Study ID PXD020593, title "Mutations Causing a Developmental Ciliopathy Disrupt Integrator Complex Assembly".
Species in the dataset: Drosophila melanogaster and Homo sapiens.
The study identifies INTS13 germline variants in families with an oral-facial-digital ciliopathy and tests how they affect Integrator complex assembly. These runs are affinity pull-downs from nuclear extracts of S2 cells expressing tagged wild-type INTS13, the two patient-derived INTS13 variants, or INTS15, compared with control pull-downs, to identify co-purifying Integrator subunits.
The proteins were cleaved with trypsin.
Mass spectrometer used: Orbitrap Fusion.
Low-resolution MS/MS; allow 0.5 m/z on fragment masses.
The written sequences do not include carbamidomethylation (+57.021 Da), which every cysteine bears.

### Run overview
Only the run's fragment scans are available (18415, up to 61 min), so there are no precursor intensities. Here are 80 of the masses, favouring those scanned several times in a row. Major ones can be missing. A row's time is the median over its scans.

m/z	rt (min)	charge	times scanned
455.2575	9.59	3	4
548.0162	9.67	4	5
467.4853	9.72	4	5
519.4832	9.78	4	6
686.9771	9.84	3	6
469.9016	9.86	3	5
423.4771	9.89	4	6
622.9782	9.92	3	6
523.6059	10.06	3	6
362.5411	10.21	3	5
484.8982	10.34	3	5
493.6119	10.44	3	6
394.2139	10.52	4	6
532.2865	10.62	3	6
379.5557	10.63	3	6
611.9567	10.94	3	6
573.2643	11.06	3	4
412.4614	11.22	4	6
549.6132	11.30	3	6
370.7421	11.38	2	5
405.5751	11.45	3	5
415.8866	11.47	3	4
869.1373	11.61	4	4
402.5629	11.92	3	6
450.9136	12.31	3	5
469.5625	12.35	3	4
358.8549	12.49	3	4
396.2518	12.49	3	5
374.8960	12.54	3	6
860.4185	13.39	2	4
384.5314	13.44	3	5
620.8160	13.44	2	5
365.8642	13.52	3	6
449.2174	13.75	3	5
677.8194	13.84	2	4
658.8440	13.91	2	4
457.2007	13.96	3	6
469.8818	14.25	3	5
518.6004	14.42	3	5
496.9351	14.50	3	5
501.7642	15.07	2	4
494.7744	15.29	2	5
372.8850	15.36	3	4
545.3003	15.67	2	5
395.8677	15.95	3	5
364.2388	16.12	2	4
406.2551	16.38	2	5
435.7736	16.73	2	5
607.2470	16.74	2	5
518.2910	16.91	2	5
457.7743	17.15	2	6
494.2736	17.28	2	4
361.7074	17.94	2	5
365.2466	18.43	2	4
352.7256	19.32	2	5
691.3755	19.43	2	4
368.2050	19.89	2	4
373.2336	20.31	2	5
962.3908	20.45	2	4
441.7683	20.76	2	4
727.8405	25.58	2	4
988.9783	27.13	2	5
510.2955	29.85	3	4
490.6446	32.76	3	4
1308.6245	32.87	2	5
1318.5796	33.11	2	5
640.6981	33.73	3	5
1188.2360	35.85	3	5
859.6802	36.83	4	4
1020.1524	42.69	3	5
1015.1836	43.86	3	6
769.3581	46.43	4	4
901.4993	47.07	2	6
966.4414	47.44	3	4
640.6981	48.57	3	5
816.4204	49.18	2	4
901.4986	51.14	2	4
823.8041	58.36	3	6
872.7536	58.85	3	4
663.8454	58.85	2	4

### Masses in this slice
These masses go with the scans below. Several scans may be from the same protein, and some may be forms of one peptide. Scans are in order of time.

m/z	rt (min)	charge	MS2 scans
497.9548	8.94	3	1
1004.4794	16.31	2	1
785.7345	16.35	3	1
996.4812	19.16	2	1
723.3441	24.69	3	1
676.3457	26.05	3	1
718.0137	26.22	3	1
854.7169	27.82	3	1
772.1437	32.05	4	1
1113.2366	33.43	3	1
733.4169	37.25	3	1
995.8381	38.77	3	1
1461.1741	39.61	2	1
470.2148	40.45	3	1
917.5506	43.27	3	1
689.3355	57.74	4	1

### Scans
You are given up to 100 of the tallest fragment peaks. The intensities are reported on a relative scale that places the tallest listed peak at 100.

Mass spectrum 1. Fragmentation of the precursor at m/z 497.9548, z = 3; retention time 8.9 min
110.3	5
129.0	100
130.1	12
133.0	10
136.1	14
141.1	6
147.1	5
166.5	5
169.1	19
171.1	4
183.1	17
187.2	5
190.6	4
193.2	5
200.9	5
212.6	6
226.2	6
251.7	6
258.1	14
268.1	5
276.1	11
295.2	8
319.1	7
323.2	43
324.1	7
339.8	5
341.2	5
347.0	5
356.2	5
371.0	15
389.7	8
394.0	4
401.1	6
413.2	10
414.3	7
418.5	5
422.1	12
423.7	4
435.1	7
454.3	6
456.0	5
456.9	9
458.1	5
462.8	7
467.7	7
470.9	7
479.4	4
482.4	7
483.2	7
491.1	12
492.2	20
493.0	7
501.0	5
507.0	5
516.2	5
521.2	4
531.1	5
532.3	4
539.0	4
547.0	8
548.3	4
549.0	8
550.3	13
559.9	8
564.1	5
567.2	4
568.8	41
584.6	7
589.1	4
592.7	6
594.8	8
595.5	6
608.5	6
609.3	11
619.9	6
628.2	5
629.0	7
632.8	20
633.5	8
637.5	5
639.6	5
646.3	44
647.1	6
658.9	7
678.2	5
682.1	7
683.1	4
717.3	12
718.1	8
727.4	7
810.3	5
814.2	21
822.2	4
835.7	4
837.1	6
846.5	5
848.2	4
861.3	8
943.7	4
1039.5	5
Likeliest peptide: KVKPPKPAPGTDEK
Chance of being right: 99%
From: U1 small nuclear ribonucleoprotein A (snf, P43332)
Explained peaks: y1-H2O 129.0, y1 147.1, y2-H2O 258.1, y2 276.1, b3 356.2, b8 2+ 423.7, y4 492.2, b5 550.3, y11-H2O 2+ 559.9, y11 2+ 568.8, b12 2+ 609.3, y6-H2O 628.2, y12 2+ 632.8, y6 646.3, y6 isotope 647.1, y7 717.3, y8 814.2, b8 846.5, y10 1039.5

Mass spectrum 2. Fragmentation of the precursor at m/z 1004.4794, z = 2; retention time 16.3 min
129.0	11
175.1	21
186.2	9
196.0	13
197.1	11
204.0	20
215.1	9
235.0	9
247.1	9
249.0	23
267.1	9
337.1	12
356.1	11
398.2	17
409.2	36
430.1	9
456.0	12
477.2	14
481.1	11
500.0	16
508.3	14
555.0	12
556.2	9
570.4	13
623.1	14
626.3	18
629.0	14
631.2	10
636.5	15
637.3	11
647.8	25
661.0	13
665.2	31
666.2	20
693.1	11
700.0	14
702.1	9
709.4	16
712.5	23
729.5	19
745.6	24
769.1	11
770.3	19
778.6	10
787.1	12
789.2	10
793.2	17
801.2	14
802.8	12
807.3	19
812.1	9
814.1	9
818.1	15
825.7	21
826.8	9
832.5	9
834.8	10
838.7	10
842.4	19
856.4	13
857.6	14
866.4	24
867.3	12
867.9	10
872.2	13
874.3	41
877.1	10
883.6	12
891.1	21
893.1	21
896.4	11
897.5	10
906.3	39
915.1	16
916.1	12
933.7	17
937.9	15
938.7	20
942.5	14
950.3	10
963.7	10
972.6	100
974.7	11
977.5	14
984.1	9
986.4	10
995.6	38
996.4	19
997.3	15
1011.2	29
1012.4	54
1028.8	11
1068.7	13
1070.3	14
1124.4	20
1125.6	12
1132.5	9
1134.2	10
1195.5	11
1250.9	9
Likeliest peptide: YLQNM[Oxidation]FALHSSQYPHR
Chance of being right: 99%
From: Large ribosomal subunit protein eL6 (RpL6, Q9V9W3)
Explained peaks: y1 175.1, a2 249.0, y3 409.2, y6 787.1, a7 or y7-H2O 856.4, b7-H2O or y14 2+ 866.4, y7 874.3, prec-H2O 2+ 995.6, y8 1011.2, y9 1124.4, y10 1195.5

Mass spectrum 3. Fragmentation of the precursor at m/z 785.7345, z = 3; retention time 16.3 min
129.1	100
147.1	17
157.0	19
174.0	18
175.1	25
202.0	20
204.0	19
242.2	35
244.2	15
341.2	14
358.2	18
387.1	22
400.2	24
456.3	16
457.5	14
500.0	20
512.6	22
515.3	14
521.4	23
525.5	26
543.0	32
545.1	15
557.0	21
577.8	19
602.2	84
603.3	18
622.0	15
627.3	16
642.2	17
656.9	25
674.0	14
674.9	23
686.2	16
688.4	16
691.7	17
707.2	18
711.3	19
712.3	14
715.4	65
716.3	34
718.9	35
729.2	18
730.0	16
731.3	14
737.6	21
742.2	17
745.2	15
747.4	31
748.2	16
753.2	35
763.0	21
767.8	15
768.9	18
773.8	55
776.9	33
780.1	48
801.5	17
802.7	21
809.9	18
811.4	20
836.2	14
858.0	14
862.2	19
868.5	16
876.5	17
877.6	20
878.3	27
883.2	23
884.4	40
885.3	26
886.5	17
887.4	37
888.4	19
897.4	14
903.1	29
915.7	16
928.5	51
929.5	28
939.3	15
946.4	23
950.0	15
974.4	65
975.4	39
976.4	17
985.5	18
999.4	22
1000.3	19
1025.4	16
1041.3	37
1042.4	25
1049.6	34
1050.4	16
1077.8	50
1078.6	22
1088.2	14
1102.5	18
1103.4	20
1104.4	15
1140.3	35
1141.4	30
Likeliest peptide: NSGGAITHSSEVLQSTAISDRPK
Chance of being right: 99%
From: Ankyrin repeat and KH domain-containing protein mask (mask, Q9VCA8)
Explained peaks: y1-H2O 129.1, y1 147.1, b2 202.0, y2 244.2, b5 387.1, y3 400.2, y4 515.3, b11 2+ 521.4, y5 602.2, y5 isotope 603.3, b13 2+ 627.3, b14 2+ 691.7, y6 715.4, y6 isotope 716.3, y21 3+ 718.9, b18 2+ 877.6, y16 2+ 878.3, y8 887.4, y8 isotope 888.4, y17 2+ 928.5, y9 974.4, y9 isotope 975.4, y18 2+ 985.5, b11 1041.3, b11 isotope 1042.4, y21 2+ 1077.8, y10 1102.5, b12 1140.3, b12 isotope 1141.4

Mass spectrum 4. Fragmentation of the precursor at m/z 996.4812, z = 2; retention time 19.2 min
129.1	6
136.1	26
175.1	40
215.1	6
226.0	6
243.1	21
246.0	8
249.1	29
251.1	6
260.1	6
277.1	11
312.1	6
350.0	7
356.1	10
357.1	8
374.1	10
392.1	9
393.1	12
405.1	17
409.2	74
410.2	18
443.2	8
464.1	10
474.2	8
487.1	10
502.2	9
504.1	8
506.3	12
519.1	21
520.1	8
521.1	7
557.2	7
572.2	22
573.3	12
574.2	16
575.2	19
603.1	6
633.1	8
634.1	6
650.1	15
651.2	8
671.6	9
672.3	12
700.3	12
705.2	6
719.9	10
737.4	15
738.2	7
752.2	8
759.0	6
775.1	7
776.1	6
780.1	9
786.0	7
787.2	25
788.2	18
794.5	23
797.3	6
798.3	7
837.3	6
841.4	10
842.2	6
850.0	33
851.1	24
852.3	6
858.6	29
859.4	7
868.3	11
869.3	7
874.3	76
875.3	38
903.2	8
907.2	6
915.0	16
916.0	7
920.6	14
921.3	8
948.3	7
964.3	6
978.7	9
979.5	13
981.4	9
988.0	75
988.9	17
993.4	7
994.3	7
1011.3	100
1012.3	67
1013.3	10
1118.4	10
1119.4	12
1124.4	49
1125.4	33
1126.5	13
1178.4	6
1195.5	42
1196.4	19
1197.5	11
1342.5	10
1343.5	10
Against scan 2, the neutral mass is about 16.00 Da lighter. Recurring here: scan 2's y1, y3, y6, y7, y8, y9 and y10.
Likeliest peptide: YLQNMFALHSSQYPHR
Chance of being right: 99%
From: Large ribosomal subunit protein eL6 (RpL6, Q9V9W3)
Explained peaks: y1 175.1, a2 249.1, b2 277.1, y2 312.1, y3-NH3 392.1, b3 405.1, y3 409.2, y3 isotope 410.2, y8 2+ 506.3, b4 519.1, b4 isotope 520.1, y4 572.2, b5-NH3 633.1, b5 650.1, b5 isotope 651.2, y5 700.3, y12 2+ 737.4, y6 787.2, y13 2+ 794.5, b6 797.3, y14 2+ 858.6, b7 868.3, b7 isotope 869.3, y7 874.3, y7 isotope 875.3, y15 2+ 915.0, b8 981.4, y8-H2O 993.4, y8 1011.3, y8 isotope 1012.3, b9 1118.4, y9 1124.4, y9 isotope 1125.4, y10-NH3 1178.4, y10 1195.5, y10 isotope 1196.4, y11 1342.5, y11 isotope 1343.5

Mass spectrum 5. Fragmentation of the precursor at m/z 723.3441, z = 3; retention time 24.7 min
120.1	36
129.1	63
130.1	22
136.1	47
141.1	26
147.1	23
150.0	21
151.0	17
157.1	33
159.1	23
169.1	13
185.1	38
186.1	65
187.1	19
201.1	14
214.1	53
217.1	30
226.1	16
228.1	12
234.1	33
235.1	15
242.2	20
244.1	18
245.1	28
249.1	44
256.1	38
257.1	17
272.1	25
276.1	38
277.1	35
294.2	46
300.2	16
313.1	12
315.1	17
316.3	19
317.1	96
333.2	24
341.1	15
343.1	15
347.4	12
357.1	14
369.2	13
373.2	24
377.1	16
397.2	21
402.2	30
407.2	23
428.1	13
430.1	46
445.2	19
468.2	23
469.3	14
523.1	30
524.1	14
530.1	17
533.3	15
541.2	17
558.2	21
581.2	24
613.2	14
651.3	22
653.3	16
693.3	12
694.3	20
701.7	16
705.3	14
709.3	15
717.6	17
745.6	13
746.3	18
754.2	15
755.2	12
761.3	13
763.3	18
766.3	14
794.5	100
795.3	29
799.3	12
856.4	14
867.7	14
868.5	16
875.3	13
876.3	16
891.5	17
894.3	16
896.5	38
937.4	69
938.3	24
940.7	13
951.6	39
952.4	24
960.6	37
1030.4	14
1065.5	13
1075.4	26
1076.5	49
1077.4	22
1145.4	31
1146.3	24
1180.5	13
Likeliest peptide: TM[Oxidation]QGFPFYDKPMQIAYSK
Chance of being right: 99%
From: U1 small nuclear ribonucleoprotein A (snf, P43332)
Explained peaks: immonium F 120.1, y1-H2O 129.1, immonium Y 136.1, y1 147.1, y2 234.1, b2 249.1, b3 377.1, y3 397.2, y4 468.2, y9 2+ 533.3, b5 or y5 581.2, y6 709.3, prec-H2O 3+ 717.6, y13 2+ or b13 2+ 794.5, y15 2+ 896.5, y8 937.4, y8 isotope 938.3, y16 2+ 960.6, y9 1065.5, y10 1180.5

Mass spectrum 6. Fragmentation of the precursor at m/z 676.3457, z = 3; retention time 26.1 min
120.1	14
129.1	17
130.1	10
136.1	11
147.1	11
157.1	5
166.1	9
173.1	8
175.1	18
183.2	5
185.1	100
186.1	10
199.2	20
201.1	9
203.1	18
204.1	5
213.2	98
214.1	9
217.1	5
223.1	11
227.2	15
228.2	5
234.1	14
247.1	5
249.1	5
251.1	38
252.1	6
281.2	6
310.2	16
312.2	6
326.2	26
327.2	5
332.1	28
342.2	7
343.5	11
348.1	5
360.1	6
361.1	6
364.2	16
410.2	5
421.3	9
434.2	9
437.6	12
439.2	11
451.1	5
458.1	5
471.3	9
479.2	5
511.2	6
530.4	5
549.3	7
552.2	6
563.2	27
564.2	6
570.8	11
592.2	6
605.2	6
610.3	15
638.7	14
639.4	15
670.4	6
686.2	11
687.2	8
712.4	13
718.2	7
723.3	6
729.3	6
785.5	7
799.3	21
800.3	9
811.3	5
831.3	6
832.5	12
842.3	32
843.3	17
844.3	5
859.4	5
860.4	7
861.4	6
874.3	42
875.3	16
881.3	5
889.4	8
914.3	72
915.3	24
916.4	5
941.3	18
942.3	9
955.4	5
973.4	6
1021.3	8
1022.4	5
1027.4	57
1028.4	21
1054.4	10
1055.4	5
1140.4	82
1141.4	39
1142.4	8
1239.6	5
Likeliest peptide: LHIMDYSLLVGVHDCVR
Chance of being right: 99%
From: Phosphatidylinositol 5-phosphate 4-kinase, isoform A (PIP4K, Q8SXX1)
Explained peaks: immonium Y 136.1, y1-H2O 157.1, y1 175.1, a2 223.1, b2 251.1, b3 364.2, y3 434.2, y8 2+ 471.3, y4 549.3, b5-H2O 592.2, b5 610.3, y16 3+ 638.7, y5 686.2, y6 785.5, y14 2+ 832.5, y7 842.3, y7 isotope 843.3, b7 860.4, y8 941.3, y8 isotope 942.3, b8-H2O 955.4, b8 973.4, y9 1054.4, y9 isotope 1055.4

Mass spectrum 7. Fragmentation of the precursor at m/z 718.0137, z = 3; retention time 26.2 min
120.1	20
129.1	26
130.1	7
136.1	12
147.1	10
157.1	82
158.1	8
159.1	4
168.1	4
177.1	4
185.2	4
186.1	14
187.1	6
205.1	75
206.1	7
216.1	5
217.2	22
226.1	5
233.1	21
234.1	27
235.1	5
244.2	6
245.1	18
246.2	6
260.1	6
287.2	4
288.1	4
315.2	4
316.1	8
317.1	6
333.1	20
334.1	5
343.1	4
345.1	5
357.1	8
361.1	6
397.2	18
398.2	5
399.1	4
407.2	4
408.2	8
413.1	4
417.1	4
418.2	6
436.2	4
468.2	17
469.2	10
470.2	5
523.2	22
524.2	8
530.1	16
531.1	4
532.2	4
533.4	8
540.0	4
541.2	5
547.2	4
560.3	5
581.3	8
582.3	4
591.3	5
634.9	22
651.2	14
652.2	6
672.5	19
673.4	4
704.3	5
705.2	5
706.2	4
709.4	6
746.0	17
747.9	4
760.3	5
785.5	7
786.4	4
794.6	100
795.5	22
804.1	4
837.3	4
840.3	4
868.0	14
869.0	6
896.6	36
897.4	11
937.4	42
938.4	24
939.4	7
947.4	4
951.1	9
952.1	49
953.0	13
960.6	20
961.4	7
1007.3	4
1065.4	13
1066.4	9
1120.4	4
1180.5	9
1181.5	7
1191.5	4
Relative to scan 5, the neutral mass is about 15.99 Da lighter. Shared peaks include that scan's y4, y6, y8, y9, y9 2+, y10, y15 2+ and y16 2+. Shifted by that mass: scan 5's b2 to 233.1, b3 to 361.1.
Likeliest peptide: TMQGFPFYDKPMQIAYSK
Chance of being right: 99%
From: U1 small nuclear ribonucleoprotein A (snf, P43332)
Explained peaks: immonium F 120.1, y1-H2O 129.1, immonium Y 136.1, y1 147.1, a2 205.1, y2-H2O 216.1, y2-NH3 217.2, b2 233.1, y2 234.1, a3 333.1, b3-H2O 343.1, b3 361.1, y3 397.2, y3 isotope 398.2, b4 418.2, y4 468.2, y13 3+ 530.1, y9 2+ 533.4, b5-H2O 547.2, y5 581.3, y5 isotope 582.3, y11 2+ 672.5, y6 709.4, y12 2+ 746.0, y13 2+ 794.6, y7 840.3, y14 2+ 868.0, y15 2+ 896.6, y8 937.4, y8 isotope 938.4, b16-H2O 2+ 951.1, y16 2+ 960.6, y9 1065.4, y9 isotope 1066.4, y10 1180.5, y10 isotope 1181.5

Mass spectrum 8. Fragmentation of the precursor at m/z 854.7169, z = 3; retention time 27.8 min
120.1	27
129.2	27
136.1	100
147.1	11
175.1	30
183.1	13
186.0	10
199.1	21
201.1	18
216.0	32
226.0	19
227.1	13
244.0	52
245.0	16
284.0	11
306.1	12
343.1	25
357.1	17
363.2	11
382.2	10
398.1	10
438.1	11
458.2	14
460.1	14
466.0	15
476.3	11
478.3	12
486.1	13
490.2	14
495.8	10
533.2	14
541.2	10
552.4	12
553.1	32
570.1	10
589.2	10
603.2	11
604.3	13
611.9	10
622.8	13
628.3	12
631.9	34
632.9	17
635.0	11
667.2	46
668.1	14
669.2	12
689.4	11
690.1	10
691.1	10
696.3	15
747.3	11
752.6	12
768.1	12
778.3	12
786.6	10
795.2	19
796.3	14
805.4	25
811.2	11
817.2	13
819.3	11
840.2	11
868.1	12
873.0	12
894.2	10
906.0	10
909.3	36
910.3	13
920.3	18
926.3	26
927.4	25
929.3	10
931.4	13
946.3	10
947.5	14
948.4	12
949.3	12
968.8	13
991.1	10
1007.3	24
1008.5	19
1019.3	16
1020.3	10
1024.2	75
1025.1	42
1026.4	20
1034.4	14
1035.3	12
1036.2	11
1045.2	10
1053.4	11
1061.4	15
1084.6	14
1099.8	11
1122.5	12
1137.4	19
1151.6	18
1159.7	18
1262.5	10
Likeliest peptide: NEVDPAHALLSDYIDNQNSCMR
Chance of being right: 99%
From: 26S proteasome non-ATPase regulatory subunit 2 (Rpn1, Q9VW54)
Explained peaks: immonium Y 136.1, y1 175.1, a2 216.0, b2-H2O 226.0, b2 244.0, y2 306.1, b3 343.1, b7 2+ 382.2, b4 458.2, y3 466.0, y4 553.1, b12 2+ 631.9, y5 667.2, y5 isotope 668.1, y6 795.2, y7 909.3, y7 isotope 910.3, b9-H2O 929.3, b9 947.5, y16 2+ 968.8, y8-NH3 1007.3, y8 1024.2, y8 isotope 1025.1, y18 2+ 1053.4, y9 1137.4, b12 1262.5

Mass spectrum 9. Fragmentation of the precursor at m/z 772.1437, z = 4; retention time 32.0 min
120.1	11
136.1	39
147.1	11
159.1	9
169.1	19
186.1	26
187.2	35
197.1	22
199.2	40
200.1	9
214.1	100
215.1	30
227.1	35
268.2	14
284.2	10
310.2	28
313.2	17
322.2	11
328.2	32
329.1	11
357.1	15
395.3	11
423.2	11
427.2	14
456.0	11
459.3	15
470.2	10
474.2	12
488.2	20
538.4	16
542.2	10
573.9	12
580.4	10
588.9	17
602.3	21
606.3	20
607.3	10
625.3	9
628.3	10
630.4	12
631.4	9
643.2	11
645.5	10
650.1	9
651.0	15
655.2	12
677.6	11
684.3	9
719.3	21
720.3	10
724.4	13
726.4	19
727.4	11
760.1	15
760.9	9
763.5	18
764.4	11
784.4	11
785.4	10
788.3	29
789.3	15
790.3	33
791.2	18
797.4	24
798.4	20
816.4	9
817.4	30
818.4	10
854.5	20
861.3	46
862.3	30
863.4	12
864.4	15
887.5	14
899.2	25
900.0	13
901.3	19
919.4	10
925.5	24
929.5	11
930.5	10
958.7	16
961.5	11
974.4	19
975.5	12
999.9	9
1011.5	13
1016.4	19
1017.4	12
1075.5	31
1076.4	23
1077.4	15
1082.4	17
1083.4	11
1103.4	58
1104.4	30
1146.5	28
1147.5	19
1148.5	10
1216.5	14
Likeliest peptide: VNVNVLNHDGNLYDASTIATLAALM[Oxidation]HFR
Chance of being right: 99%
From: Exosome complex component RRP45 (Rrp45, Q8T4A9)
Explained peaks: immonium F 120.1, immonium Y 136.1, b2 or b4 2+ 214.1, b3 313.2, y2 322.2, b4 427.2, y3 459.3, y9 2+ 538.4, y10 2+ 573.9, b11 2+ 588.9, y4 606.3, y4 isotope 607.3, y11 2+ 630.4, b12 2+ 645.5, y5 719.3, y5 isotope 720.3, y14 2+ 760.1, b14 2+ 784.4, y6 790.3, y6 isotope 791.2, y15 2+ 817.4, y7 861.3, y7 isotope 862.3, y16 2+ 899.2, y8 974.4, y8 isotope 975.5, y9 1075.5, y9 isotope 1076.4, y10 1146.5, y10 isotope 1147.5

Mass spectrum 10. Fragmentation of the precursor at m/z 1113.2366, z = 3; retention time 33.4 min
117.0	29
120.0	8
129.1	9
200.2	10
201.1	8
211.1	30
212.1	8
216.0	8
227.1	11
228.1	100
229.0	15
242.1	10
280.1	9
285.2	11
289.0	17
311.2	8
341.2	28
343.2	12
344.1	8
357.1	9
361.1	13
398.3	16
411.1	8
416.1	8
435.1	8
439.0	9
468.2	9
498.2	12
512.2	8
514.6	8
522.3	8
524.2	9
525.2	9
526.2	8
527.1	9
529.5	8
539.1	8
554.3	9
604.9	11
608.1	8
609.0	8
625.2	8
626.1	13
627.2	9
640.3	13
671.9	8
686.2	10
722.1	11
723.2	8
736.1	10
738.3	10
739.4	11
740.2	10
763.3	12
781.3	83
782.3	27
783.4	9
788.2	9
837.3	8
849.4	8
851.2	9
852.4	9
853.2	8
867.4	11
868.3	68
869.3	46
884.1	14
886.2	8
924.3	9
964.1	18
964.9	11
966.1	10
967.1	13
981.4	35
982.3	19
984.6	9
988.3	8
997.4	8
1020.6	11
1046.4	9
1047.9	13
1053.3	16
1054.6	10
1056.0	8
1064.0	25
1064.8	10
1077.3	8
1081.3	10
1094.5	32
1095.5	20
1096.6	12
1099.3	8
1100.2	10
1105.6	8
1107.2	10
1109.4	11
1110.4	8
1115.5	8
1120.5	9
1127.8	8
Likeliest peptide: VQLSNTLQDVLSICQSNDDILLSPGEHTIK
Chance of being right: 99%
From: Protein nessun dorma (nesd, Q9VIP0)
Explained peaks: b2 228.1, y2-H2O 242.1, b3 341.2, y3-H2O 343.2, y3 361.1, b4-NH3 411.1, y8 2+ 435.1, y4 498.2, b5-H2O 524.2, b6-H2O 625.2, y5 627.2, b7-H2O 738.3, y7-H2O 763.3, y7 781.3, y7 isotope 782.3, y8 868.3, y8 isotope 869.3, y16 2+ 884.1, y17 2+ 964.1, y9 981.4, y18 2+ 1020.6, y19 2+ 1064.0, y10 1094.5, y10 isotope 1095.5, y20 2+ 1120.5

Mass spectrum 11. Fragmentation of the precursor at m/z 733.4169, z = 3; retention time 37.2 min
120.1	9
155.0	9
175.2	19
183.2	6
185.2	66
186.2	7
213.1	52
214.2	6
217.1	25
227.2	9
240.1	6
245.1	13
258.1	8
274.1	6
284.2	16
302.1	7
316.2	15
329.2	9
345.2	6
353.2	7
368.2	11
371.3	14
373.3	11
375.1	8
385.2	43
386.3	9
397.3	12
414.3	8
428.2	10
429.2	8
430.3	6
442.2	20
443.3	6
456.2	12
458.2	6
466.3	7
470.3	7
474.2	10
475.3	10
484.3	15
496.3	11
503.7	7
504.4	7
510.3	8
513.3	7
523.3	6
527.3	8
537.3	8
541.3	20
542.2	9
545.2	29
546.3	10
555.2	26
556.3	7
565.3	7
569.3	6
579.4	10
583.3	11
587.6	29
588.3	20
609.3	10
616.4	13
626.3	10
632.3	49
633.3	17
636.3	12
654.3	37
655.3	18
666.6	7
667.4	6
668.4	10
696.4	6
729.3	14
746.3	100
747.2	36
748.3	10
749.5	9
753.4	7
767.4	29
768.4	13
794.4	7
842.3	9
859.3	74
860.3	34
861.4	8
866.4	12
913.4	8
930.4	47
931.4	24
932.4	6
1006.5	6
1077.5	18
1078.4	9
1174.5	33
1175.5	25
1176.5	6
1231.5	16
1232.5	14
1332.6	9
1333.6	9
Likeliest peptide: VLASGLLLVTGPFALNSCPLR
Chance of being right: 99%
From: Large ribosomal subunit protein eL6 (RpL6, Q9V9W3)
Explained peaks: immonium F 120.1, y1 175.2, a2 185.2, b2 213.1, b3 284.2, b4-H2O 353.2, b4 371.3, y3 385.2, y3 isotope 386.3, b5 428.2, b10 2+ 484.3, b6-H2O 523.3, b6 541.3, b6 isotope 542.2, y4 545.2, y4 isotope 546.3, y10 2+ 587.6, y11 2+ 616.4, y5 632.3, y5 isotope 633.3, b7-H2O 636.3, b7 654.3, b7 isotope 655.3, y6-NH3 729.3, y6 746.3, y6 isotope 747.2, b8 767.4, b8 isotope 768.4, y7-NH3 842.3, y7 859.3, y7 isotope 860.3, b9 866.4, y8-NH3 913.4, y8 930.4, y8 isotope 931.4, b11-H2O 1006.5, y9 1077.5, y9 isotope 1078.4, y10 1174.5, y10 isotope 1175.5, y11 1231.5, y11 isotope 1232.5, y12 1332.6, y12 isotope 1333.6

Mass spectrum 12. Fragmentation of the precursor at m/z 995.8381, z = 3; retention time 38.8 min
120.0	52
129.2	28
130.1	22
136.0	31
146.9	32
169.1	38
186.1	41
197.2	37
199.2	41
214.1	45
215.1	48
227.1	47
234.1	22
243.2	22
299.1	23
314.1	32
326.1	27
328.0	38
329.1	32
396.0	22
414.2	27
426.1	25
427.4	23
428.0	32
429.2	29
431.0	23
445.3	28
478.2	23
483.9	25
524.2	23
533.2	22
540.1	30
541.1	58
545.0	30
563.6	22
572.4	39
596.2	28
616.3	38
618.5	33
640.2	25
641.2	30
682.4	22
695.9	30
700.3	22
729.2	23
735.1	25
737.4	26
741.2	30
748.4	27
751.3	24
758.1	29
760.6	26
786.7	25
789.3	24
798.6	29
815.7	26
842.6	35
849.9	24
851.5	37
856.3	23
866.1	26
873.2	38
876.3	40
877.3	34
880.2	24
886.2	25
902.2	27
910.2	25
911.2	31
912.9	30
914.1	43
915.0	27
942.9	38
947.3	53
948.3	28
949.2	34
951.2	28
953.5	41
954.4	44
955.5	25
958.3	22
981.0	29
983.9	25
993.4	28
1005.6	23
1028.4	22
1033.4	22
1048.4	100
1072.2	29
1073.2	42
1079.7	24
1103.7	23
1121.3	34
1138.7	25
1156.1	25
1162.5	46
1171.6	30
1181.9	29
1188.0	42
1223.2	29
Likeliest peptide: VNVDIVSFGDHGNNNEILTAFINALNGK
Chance of being right: 99%
From: 26S proteasome non-ATPase regulatory subunit 4 (Rpn10, P55035)
Explained peaks: immonium F 120.0, y1 146.9, b2 214.1, b4 428.0, y4 431.0, b5 541.1, y6 616.3, b6 640.2, y7 729.2, b14 2+ 735.1, b16 2+ or b8-H2O 856.3, y16 2+ 873.2, y8 876.3, y17 2+ 902.2, b17 2+ 912.9, y9 947.3, y9 isotope 948.3, b10-H2O or y19 2+ 1028.4, y10 1048.4, y23 2+ 1223.2

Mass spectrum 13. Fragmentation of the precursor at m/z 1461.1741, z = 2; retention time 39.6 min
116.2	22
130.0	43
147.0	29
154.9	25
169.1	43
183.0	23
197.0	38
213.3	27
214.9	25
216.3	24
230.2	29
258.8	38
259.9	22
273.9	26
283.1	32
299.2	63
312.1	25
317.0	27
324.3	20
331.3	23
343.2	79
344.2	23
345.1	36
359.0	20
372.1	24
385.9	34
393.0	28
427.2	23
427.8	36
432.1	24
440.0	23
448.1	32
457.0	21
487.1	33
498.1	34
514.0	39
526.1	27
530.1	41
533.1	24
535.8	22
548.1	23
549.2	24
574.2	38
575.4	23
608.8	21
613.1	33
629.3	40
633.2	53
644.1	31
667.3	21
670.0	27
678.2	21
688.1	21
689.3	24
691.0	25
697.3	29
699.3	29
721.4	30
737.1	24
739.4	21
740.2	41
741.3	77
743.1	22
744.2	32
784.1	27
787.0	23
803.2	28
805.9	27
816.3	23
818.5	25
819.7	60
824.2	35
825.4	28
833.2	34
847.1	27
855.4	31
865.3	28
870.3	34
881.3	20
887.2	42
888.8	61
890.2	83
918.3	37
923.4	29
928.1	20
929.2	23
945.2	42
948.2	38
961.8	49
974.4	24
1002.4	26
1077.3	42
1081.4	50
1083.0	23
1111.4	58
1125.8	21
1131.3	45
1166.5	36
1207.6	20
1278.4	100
Likeliest peptide: no reliable match

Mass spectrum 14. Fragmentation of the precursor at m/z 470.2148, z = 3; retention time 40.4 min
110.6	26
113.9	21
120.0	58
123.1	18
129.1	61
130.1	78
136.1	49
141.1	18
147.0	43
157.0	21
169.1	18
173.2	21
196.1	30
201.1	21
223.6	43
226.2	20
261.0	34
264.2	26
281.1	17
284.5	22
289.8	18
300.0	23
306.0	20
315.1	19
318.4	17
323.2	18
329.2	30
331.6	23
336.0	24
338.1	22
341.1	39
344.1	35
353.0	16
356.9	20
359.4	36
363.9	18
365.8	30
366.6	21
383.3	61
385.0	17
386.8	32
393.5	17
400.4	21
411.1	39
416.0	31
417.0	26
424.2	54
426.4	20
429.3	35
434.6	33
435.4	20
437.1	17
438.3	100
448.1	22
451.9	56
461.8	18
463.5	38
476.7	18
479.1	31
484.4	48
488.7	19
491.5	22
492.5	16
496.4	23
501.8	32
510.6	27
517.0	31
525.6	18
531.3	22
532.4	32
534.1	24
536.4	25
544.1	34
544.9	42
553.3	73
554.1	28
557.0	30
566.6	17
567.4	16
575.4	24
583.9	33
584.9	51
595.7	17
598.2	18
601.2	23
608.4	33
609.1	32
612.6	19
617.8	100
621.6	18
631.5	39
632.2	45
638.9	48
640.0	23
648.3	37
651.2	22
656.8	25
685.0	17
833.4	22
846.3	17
Likeliest peptide: unassigned

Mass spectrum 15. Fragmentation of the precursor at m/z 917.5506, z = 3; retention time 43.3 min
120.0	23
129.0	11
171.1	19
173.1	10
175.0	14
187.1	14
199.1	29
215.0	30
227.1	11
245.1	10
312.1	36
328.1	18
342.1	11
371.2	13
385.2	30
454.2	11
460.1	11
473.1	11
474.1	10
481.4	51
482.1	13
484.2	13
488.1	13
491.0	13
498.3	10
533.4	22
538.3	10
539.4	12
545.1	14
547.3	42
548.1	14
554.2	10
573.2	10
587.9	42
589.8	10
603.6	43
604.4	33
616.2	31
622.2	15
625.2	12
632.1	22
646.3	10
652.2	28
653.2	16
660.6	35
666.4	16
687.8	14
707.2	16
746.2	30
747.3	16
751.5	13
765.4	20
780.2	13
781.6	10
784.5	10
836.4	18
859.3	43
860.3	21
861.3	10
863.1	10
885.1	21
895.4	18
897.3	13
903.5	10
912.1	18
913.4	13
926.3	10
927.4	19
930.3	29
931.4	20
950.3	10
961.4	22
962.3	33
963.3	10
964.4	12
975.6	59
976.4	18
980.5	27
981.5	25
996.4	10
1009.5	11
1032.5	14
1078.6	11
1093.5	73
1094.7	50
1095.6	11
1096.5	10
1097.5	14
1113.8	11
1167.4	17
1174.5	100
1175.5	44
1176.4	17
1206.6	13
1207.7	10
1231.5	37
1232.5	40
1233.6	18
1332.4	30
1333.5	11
Relative to scan 11, the neutral mass is about 552.40 Da heavier. Shared peaks include that scan's y6, y7, y8, y10, y10 2+, y11, y11 2+ and y12. Shifted by that mass: scan 11's b2 to 765.4 (b7 here), b3 to 836.4 (b8 here), b5 to 980.5 (b10 here), b6 to 1093.5 (b11 here).
Likeliest peptide: VVLLKVLASGLLLVTGPFALNSCPLR
Chance of being right: 99%
From: Large ribosomal subunit protein eL6 (RpL6, Q9V9W3)
Explained peaks: immonium F 120.0, a2 171.1, y1 175.0, b2 199.1, b3 312.1, y3 385.2, y4 545.1, b11 2+ 547.3, y10 2+ 587.9, y11 2+ 616.2, y5 632.1, b13 2+ 660.6, y6 746.2, y6 isotope 747.3, b7 765.4, b8 836.4, y7 859.3, y7 isotope 860.3, y8 930.3, y8 isotope 931.4, b10 980.5, b11 1093.5, b11 isotope 1094.7, y10 1174.5, y10 isotope 1175.5, y11 1231.5, b24 2+ 1232.5, y12 1332.4, y12 isotope 1333.5

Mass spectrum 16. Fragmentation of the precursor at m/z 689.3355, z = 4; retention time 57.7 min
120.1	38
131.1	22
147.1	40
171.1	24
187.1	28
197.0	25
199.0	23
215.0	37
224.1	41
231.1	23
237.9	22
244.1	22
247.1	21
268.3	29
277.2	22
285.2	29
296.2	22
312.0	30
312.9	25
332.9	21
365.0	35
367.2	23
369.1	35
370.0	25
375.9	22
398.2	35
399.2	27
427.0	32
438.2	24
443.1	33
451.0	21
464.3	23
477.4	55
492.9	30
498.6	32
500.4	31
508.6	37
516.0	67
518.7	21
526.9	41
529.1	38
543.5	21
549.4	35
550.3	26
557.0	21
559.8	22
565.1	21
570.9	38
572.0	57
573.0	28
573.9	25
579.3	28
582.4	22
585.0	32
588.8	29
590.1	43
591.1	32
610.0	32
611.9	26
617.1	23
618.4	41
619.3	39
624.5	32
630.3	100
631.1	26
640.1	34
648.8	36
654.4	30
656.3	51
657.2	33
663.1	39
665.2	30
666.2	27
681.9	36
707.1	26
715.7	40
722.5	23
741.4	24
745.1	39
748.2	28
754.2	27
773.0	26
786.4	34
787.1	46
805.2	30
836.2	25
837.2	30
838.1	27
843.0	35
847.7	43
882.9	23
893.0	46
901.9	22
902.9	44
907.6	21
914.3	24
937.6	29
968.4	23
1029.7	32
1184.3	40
Likeliest peptide: not identified

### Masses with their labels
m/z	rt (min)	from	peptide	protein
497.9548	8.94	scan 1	KVKPPKPAPGTDEK	snf
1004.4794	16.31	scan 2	YLQNM[Oxidation]FALHSSQYPHR	RpL6
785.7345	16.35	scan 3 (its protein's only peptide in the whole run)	NSGGAITHSSEVLQSTAISDRPK	mask (rests on one peptide)
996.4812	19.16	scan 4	YLQNMFALHSSQYPHR	RpL6
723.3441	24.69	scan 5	TM[Oxidation]QGFPFYDKPMQIAYSK	snf
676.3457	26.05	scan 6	LHIMDYSLLVGVHDCVR	PIP4K
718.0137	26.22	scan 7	TMQGFPFYDKPMQIAYSK	snf
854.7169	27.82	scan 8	NEVDPAHALLSDYIDNQNSCMR	Rpn1
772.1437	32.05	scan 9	VNVNVLNHDGNLYDASTIATLAALM[Oxidation]HFR	Rrp45
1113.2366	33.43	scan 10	VQLSNTLQDVLSICQSNDDILLSPGEHTIK	nesd
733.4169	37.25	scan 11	VLASGLLLVTGPFALNSCPLR	RpL6
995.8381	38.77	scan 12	VNVDIVSFGDHGNNNEILTAFINALNGK	Rpn10
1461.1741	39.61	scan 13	unknown	-
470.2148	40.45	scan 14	unknown	-
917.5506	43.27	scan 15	VVLLKVLASGLLLVTGPFALNSCPLR	RpL6
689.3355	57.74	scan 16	unknown	-

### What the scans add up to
- Scans 1, 5 and 7: 2 peptides of U1 small nuclear ribonucleoprotein A (snf, P43332). These scans cover residues 68-85 and 104-117 of its 216 residues.
- Scans 2, 4, 11 and 15: 3 peptides of Large ribosomal subunit protein eL6 (RpL6, Q9V9W3). These scans cover residues 132-157 and 244-259 of its 262 residues.